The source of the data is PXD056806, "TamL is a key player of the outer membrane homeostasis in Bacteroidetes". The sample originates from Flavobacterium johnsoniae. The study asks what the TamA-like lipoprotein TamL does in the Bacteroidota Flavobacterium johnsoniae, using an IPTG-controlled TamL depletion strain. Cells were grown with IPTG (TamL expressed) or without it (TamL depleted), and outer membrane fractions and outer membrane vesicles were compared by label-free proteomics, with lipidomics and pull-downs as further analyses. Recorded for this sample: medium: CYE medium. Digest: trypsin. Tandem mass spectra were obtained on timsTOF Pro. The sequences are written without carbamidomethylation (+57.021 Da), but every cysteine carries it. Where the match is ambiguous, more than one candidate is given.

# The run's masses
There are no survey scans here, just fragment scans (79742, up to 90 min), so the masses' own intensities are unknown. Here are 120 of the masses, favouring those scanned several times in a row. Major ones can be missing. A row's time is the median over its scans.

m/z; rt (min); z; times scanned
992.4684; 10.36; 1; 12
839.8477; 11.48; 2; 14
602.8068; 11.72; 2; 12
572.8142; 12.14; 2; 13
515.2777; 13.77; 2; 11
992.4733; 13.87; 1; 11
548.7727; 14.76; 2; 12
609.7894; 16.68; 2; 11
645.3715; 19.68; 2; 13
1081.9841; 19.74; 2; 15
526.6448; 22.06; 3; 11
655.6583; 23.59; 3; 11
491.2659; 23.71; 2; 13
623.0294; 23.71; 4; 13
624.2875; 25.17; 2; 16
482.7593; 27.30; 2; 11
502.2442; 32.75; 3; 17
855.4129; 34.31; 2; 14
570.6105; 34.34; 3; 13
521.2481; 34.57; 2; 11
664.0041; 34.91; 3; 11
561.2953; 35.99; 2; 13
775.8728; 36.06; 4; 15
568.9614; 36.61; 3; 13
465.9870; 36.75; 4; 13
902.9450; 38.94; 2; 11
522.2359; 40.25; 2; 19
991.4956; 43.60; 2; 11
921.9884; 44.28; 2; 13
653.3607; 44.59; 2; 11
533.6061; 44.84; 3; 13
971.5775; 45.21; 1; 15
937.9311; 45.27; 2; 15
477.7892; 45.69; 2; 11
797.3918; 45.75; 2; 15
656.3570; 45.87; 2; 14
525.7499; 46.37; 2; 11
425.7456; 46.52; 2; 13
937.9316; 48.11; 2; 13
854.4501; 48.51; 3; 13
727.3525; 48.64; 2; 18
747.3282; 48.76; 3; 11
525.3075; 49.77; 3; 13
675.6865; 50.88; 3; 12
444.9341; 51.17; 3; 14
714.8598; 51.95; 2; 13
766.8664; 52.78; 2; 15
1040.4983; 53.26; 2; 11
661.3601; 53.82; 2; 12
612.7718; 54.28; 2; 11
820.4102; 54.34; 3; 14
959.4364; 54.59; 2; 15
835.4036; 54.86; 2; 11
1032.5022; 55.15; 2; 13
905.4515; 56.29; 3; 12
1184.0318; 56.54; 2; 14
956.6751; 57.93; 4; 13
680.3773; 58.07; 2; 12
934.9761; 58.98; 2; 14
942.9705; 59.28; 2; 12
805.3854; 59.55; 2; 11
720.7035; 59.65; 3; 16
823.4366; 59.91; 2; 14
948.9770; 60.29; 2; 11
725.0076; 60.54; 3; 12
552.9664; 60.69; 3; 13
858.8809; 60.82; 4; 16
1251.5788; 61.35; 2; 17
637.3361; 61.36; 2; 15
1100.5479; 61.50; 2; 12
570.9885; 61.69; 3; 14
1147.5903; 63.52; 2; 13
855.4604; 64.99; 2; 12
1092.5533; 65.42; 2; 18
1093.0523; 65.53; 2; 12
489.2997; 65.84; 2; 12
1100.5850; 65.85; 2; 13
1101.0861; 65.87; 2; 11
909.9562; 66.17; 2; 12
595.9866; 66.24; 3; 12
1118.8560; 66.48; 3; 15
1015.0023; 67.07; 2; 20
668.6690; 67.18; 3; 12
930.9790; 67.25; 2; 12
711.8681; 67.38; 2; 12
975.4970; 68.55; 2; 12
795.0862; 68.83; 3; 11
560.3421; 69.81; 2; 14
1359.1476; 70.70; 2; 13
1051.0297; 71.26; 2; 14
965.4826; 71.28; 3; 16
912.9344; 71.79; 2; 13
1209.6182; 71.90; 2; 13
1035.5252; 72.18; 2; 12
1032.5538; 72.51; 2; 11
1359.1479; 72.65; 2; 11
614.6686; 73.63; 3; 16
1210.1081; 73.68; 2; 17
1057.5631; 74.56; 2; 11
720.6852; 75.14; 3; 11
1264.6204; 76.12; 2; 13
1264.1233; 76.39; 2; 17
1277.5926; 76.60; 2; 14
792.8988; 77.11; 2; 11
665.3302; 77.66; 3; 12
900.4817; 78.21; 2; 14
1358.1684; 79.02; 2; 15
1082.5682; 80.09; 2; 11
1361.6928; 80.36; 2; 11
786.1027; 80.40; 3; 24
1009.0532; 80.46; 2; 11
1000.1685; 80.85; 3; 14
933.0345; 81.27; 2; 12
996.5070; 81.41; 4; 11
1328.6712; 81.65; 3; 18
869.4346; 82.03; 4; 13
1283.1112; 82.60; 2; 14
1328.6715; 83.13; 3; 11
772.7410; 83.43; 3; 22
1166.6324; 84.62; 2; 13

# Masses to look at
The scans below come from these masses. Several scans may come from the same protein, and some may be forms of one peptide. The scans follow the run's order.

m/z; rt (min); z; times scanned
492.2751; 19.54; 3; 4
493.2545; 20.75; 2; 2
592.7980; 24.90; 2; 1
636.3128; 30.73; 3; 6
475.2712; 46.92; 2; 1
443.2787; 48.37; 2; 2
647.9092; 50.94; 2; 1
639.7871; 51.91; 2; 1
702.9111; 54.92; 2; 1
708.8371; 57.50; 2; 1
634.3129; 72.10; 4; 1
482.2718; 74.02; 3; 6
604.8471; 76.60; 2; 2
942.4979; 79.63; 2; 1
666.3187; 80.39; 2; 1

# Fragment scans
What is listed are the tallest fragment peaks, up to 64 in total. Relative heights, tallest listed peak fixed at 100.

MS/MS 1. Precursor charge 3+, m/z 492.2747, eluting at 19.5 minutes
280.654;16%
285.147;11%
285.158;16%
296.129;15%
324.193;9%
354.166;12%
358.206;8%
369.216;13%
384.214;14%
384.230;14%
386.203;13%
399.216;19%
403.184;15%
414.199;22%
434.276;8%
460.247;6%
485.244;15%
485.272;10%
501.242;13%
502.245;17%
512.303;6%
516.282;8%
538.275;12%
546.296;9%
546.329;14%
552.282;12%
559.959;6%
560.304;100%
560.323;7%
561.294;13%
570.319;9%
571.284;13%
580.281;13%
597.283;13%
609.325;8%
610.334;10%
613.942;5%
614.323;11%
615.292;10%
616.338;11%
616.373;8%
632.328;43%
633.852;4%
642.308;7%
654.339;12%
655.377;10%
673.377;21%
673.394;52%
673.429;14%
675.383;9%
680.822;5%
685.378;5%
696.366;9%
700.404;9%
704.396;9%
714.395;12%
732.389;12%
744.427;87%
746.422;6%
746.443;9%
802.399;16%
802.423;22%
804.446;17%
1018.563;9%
Fragment matches: nothing assigned
Top hit: unassigned

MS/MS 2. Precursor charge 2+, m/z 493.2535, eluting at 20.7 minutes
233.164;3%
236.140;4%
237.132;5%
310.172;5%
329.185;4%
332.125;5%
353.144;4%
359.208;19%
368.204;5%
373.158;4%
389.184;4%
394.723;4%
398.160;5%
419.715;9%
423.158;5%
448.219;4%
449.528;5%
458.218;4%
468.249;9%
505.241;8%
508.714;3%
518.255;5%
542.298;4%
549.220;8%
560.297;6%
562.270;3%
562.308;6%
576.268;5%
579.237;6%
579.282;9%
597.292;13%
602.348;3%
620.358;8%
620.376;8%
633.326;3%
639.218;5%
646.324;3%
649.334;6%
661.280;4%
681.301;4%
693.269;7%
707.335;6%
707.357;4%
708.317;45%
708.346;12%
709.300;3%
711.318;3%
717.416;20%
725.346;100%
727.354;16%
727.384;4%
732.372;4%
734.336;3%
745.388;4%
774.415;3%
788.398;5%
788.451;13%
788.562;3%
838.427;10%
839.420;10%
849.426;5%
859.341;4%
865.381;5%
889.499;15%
Fragment matches:
y2 +YK	310.172
y4 +GT	468.249
y5 +E	597.292
y6 +Q	725.346
y7 +I	838.427
y7++	419.715
b4	518.255
y5-H2O	579.282
y6-H2O	707.335
y6-NH3	708.317
a2	233.164
Top hit: FIQEGTYK (very strong, 99%)
Source protein: Saccharopine dehydrogenase, NADP-dependent (SAMN05444388_101580, A0A1M5GVA2)

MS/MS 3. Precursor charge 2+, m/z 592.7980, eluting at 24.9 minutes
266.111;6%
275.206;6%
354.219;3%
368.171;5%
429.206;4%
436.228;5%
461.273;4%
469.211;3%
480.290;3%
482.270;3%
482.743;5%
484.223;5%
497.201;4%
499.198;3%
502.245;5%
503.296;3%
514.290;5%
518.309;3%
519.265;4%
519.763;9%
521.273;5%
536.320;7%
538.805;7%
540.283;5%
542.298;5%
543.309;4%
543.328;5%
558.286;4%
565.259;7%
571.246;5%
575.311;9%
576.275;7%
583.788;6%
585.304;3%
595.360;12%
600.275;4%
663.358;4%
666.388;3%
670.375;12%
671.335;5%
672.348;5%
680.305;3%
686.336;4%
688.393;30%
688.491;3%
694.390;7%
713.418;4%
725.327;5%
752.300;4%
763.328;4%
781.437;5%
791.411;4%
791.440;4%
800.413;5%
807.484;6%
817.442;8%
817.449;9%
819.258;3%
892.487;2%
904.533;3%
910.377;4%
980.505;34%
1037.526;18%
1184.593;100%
Fragment matches:
y2 +KK	275.206
y4 +GE	461.273
y5 +N	575.311
y6 +L	688.393
y7 +E	817.442
y8 +Y	980.505
y9 +G	1037.526
y9++	519.265
b4	497.201
b8	910.377
y5-NH3	558.286
y6-H2O	670.375
y7-NH3	800.413
b7-H2O	763.328
precursor-H2O++	583.788
precursor	1184.593
int. NGEK	429.206
Top hit: FGYELNGEKK (very strong, 99%)
Source protein: Saccharopine dehydrogenase, NADP-dependent (SAMN05444388_101580, A0A1M5GVA2)

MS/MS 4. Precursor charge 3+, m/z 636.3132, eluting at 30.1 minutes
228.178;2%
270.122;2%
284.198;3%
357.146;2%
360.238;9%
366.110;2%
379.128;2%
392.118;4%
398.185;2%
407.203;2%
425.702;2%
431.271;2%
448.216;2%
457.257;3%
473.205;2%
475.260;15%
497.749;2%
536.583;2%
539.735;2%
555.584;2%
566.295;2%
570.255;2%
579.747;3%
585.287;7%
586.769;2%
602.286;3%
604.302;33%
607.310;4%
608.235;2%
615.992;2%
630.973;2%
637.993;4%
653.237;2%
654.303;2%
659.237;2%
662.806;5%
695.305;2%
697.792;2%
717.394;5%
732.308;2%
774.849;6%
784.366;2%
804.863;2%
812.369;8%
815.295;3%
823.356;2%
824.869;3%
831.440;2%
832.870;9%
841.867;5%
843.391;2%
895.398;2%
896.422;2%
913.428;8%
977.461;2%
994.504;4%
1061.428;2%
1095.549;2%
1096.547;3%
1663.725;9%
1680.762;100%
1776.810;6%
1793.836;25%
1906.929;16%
Fragment matches: nothing assigned
Top hit: unknown

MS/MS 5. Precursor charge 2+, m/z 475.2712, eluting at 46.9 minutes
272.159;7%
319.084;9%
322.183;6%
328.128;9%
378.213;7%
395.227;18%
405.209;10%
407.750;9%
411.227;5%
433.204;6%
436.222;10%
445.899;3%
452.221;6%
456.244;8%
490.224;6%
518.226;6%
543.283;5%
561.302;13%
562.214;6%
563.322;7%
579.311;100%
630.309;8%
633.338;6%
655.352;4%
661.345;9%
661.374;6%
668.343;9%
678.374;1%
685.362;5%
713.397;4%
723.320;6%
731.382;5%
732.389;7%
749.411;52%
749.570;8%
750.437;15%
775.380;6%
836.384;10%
Fragment matches:
y3 +TFK	395.227
y5 +PS	579.311
y6 +V	678.374
y7 +A	749.411
b3 +SIA	272.159
y5-H2O	561.302
y6-NH3	661.345
y7-NH3	732.389
int. PSTF	433.204
Top hit: SIAVPSTFK (very strong, 99%)
Source protein: Cytochrome c biogenesis protein, transmembrane region (Fjoh_2139, A5FHZ7)

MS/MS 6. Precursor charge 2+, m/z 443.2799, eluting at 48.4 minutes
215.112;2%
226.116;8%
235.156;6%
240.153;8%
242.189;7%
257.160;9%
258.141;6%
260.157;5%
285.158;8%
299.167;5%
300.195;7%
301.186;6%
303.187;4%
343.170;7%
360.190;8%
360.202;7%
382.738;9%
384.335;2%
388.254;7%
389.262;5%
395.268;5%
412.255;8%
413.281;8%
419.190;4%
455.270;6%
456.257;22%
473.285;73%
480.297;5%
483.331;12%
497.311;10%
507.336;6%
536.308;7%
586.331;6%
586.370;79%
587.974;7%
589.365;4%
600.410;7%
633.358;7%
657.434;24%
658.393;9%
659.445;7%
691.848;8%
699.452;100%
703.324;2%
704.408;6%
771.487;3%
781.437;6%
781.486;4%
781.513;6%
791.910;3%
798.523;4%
Fragment matches:
y4	360.202
y5 +I	473.285
y6 +I	586.370
y7 +L	699.452
y8 +V	798.523
b3 +SVL	300.195
b4 +I	413.281
y2-NH3	215.112
y4-NH3	343.170
y5-NH3	456.257
y8-NH3	781.486
b4-H2O	395.268
Top hit: SVLIIGAGR (very strong, 99%)
Source protein: Saccharopine dehydrogenase, NADP-dependent (SAMN05444388_101580, A0A1M5GVA2)

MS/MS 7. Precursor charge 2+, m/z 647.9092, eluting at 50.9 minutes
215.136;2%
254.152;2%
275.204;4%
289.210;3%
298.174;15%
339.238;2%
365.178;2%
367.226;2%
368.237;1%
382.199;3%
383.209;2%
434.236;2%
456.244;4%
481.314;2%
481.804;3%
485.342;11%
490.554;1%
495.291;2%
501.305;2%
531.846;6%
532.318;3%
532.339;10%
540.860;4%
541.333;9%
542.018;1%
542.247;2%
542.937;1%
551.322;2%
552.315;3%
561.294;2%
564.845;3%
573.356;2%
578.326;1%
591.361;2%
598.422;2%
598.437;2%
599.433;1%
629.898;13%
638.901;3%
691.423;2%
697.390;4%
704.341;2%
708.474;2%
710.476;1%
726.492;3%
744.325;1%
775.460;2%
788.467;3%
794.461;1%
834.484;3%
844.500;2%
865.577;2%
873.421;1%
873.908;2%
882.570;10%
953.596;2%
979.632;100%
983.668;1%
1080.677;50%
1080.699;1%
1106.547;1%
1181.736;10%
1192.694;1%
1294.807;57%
Fragment matches:
y2 +KK	275.204
y4 +PI	485.342
y5 +L	598.422
y6 +Q	726.492
y8 +GV	882.570
y9 +P	979.632
y10 +T	1080.677
y11 +T	1181.736
y11++	591.361
b2 +IT	215.136
b7	697.390
y9-NH3++	481.804
y10-H2O++	531.846
y10-NH3++	532.339
b3-H2O	298.174
b6-H2O	551.322
precursor-H2O++	638.901
precursor	1294.807
int. PIK	339.238
int. PGVQL	495.291
Top hit: ITTPGVQLPIKK (very strong, 99%)
Source protein: Saccharopine dehydrogenase, NADP-dependent (SAMN05444388_101580, A0A1M5GVA2)

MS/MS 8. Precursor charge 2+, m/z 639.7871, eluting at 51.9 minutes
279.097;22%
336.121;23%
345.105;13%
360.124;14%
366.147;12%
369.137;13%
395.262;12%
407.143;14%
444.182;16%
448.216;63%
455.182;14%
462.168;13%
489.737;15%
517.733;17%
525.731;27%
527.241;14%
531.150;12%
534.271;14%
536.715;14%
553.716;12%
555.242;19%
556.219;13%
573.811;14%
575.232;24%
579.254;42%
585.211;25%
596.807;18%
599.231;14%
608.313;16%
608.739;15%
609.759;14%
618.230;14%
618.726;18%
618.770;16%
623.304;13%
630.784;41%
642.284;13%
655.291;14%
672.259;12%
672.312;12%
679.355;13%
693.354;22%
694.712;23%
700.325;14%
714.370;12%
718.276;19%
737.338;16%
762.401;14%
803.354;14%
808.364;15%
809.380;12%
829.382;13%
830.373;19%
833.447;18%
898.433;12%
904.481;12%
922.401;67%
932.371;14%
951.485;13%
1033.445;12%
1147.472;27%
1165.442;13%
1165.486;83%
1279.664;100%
Fragment matches:
y3 +WDK	448.216
y4 +M	579.254
y7 +DDI	922.401
y8++ +Q	525.731
y9 +D	1165.486
b6	700.325
y8-NH3	1033.445
y9-H2O	1147.472
b4-NH3	455.182
precursor-H2O++	630.784
Top hit: IDQDDIMWDK (very strong, 99%)
Source protein: Saccharopine dehydrogenase, NADP-dependent (SAMN05444388_101580, A0A1M5GVA2)

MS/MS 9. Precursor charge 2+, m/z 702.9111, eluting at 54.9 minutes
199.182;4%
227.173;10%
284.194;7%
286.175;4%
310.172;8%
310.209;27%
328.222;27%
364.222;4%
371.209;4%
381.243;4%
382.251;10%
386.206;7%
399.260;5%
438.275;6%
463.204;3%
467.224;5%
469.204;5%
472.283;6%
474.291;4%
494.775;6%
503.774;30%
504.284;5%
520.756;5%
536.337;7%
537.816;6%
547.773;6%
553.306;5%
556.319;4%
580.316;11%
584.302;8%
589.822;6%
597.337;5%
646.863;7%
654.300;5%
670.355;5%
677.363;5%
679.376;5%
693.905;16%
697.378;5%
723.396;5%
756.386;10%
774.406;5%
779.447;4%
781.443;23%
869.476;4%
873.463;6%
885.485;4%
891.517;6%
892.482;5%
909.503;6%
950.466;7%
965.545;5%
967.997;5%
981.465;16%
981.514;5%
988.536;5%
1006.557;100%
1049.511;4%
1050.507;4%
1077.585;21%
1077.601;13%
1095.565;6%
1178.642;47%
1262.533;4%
Fragment matches:
y2 +YK	310.172
y4 +IL	536.337
y7 +SGT	781.443
y8 +Q	909.503
y9 +P	1006.557
y9++	503.774
y10 +A	1077.601
y11 +T	1178.642
y11++	589.822
b2 +II	227.173
b3 +T	328.222
b4 +A	399.260
b9	869.476
y8-NH3	892.482
y9-H2O	988.536
y9-H2O++	494.775
b3-H2O	310.209
b4-H2O	381.243
b10-NH3	965.545
a2	199.182
precursor-H2O++	693.905
int. ITA	286.175
int. PQSGTI	584.302
Top hit: IITAPQSGTILYK (very strong, 99%)
Source protein: Succinylglutamate desuccinylase/aspartoacylase (Fjoh_4403, A5FBK5)

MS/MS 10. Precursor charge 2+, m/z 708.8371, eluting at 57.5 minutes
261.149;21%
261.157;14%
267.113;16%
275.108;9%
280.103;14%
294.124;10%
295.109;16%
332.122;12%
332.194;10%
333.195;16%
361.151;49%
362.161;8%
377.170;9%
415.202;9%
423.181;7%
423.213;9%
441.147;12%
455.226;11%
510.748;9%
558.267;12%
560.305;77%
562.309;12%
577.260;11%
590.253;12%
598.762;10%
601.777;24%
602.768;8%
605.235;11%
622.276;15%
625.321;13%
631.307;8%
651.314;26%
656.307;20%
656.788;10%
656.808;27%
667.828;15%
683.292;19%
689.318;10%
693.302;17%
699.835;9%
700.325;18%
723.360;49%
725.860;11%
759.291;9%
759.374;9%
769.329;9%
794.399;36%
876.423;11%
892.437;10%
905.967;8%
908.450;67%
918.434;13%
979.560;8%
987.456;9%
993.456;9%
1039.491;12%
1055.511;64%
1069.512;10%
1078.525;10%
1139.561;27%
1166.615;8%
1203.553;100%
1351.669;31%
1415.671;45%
Fragment matches: nothing assigned
Top hit: not identified
Seems to contain ions of: NVM[Oxidation]FNAYDIANK [z=2] - y2 261.157, y3 332.194, b3 361.151, y5 560.305, b6 693.302, y7 794.399, y8 908.450, y9 1055.511

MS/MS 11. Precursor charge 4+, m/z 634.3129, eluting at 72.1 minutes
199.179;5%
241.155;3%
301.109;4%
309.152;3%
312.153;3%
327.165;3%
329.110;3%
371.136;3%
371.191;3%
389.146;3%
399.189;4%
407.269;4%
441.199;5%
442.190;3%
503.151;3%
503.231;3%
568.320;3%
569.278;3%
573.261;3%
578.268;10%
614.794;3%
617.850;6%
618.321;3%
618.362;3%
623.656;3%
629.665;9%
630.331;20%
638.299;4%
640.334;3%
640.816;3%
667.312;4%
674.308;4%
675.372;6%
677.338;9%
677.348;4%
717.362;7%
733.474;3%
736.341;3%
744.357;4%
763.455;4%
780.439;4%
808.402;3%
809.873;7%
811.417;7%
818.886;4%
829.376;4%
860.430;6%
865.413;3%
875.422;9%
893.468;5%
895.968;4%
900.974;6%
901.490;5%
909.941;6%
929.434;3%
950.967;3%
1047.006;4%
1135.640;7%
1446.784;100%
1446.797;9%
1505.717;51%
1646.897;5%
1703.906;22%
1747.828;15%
Fragment matches:
y4	578.268
y5 +V	677.348
y12	1505.717
y14 +LE	1747.828
y15++ +A	909.941
y18+++ +DSW	736.341
b16++	929.434
y12-H2O++	744.357
y14-H2O++	865.413
a2	199.179
int. DSW-H2O	371.136
int. DSW	389.146
Top hit: ILTDSWALEPEDKDMIVMYHK (strong, 90%)
Source protein: Saccharopine dehydrogenase, NADP-dependent (SAMN05444388_101580, A0A1M5GVA2)

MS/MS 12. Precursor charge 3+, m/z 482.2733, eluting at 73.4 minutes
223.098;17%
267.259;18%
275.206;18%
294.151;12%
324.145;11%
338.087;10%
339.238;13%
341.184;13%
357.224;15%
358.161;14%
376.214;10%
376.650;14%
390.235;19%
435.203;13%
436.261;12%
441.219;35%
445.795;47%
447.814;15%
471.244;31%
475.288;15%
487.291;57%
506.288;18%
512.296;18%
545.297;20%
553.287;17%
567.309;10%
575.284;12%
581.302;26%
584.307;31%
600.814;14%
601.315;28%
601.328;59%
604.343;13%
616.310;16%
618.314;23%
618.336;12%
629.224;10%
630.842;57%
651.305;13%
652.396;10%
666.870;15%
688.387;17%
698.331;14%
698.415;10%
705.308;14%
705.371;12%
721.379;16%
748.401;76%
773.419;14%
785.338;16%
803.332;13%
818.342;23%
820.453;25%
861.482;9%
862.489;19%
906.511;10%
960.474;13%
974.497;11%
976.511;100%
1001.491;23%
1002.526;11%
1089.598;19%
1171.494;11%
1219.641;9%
Fragment matches:
y2 +KK	275.206
y3 +D	390.235
y4 +P	487.291
y5 +N	601.328
y6 +F	748.401
y7 +L	861.482
y8 +D	976.511
y9 +L	1089.598
y9++	545.297
y5-NH3	584.307
y10-H2O++	600.814
y10-NH3++	601.315
int. PDK	341.184
int. ELD	358.161
int. LELD	471.244
Top hit: LLELDLFNPDKK (very strong, 99%)
Source protein: Saccharopine dehydrogenase, NADP-dependent (SAMN05444388_101580, A0A1M5GVA2)

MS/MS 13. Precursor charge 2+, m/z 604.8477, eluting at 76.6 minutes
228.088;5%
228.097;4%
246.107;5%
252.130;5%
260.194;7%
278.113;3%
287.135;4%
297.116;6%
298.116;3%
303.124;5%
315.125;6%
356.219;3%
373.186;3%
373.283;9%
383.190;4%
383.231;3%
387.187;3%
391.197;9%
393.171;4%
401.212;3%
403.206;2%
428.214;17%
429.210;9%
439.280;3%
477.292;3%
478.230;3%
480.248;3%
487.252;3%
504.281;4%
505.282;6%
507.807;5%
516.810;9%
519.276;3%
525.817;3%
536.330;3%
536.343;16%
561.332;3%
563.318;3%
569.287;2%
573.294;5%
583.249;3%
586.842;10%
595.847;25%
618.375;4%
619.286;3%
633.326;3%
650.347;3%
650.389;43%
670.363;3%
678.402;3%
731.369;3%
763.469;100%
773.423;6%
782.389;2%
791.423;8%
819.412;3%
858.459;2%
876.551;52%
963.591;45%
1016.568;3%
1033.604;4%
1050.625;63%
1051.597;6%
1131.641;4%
Fragment matches:
y2 +LK	260.194
y3 +L	373.283
y4 +Y	536.343
y5 +N	650.389
y6 +I	763.469
y7 +L	876.551
y8 +S	963.591
y9 +S	1050.625
y9++	525.817
y10++ +A	561.332
b3 +SAS	246.107
y9-NH3	1033.604
y9-H2O++	516.810
b3-H2O	228.097
b4-H2O	315.125
b5-H2O	428.214
precursor-H2O++	595.847
int. NY	278.113
int. INY	391.197
int. LINY	504.281
Top hit: SASSLINYLLK (very strong, 99%)
Source protein: Saccharopine dehydrogenase, NADP-dependent (SAMN05444388_101580, A0A1M5GVA2)

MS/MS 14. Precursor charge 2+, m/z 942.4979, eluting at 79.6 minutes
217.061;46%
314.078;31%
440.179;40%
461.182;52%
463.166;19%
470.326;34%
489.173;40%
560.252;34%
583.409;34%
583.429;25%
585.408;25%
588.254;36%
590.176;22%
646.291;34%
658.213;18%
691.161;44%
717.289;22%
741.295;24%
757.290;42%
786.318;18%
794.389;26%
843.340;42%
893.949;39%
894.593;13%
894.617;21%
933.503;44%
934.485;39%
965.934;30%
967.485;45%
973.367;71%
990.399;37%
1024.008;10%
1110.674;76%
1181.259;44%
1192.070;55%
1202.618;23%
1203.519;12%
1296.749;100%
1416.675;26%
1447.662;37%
Fragment matches:
y4	470.326
y5 +L	583.409
y8 +PTI	894.593
y10 +SE	1110.674
y11 +W	1296.749
b4	489.173
b5 +V	588.254
b8 +WSE	990.399
b6-NH3	757.290
b7-H2O	843.340
b8-NH3	973.367
a4	461.182
precursor-H2O++	933.503
Top hit: MENNVWSEPTILPILK (strong, 90%)
Source protein: Cytochrome c biogenesis protein, transmembrane region (Fjoh_2139, A5FHZ7)

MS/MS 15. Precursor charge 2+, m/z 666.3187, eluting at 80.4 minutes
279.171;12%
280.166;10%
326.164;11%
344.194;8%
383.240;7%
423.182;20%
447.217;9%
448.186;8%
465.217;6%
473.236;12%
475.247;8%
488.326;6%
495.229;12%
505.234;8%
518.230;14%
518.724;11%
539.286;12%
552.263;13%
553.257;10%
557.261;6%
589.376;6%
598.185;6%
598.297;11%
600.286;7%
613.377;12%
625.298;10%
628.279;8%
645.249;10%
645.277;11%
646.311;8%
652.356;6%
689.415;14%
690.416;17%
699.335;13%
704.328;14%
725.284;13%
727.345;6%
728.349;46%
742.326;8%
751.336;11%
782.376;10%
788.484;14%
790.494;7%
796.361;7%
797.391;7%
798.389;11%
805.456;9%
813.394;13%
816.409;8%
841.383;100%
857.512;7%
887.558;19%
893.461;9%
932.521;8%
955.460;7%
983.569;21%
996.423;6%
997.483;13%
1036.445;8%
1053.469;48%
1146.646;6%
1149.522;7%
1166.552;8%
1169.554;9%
Fragment matches:
y2 +LF	279.171
b6	727.345
b7 +N	841.383
b9 +PD	1053.469
b10 +L	1166.552
y4-H2O	473.236
y6-NH3	751.336
b9-NH3	1036.445
b10-NH3	1149.522
a7	813.394
int. PYFG	465.217
int. PYFGY	628.279
Top hit: VPYFGYNPDLF (strong, 90%)
Source protein: Saccharopine dehydrogenase, NADP-dependent (SAMN05444388_101580, A0A1M5GVA2)

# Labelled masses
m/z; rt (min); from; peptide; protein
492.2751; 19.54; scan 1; unlabelled; -
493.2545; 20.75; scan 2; FIQEGTYK; Saccharopine dehydrogenase, NADP-dependent (A0A1M5GVA2)
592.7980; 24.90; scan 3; FGYELNGEKK; Saccharopine dehydrogenase, NADP-dependent (A0A1M5GVA2)
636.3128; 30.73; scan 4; unlabelled; -
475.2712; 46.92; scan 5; SIAVPSTFK; Cytochrome c biogenesis protein, transmembrane region (A5FHZ7)
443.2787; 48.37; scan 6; SVLIIGAGR; Saccharopine dehydrogenase, NADP-dependent (A0A1M5GVA2)
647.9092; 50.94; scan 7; ITTPGVQLPIKK; Saccharopine dehydrogenase, NADP-dependent (A0A1M5GVA2)
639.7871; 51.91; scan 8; IDQDDIMWDK; Saccharopine dehydrogenase, NADP-dependent (A0A1M5GVA2)
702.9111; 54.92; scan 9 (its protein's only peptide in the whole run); IITAPQSGTILYK; Succinylglutamate desuccinylase/aspartoacylase (A5FBK5) (rests on one peptide)
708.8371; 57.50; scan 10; unlabelled; -
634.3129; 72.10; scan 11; ILTDSWALEPEDKDMIVMYHK; Saccharopine dehydrogenase, NADP-dependent (A0A1M5GVA2)
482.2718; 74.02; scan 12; LLELDLFNPDKK; Saccharopine dehydrogenase, NADP-dependent (A0A1M5GVA2)
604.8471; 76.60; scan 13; SASSLINYLLK; Saccharopine dehydrogenase, NADP-dependent (A0A1M5GVA2)
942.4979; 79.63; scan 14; MENNVWSEPTILPILK; Cytochrome c biogenesis protein, transmembrane region (A5FHZ7)
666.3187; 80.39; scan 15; VPYFGYNPDLF; Saccharopine dehydrogenase, NADP-dependent (A0A1M5GVA2)

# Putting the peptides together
- Scans 2, 3, 6, 7, 8, 11, 12, 13 and 15: 9 peptides of Saccharopine dehydrogenase, NADP-dependent (SAMN05444388_101580, A0A1M5GVA2). These scans cover residues 3-22, 192-199, 307-328, 343-373, 411-422 and 444-454 of its 454 residues.
- Scans 5 and 14: 2 peptides of Cytochrome c biogenesis protein, transmembrane region (Fjoh_2139, A5FHZ7). These scans cover residues 158-166 and 590-605 of its 695 residues.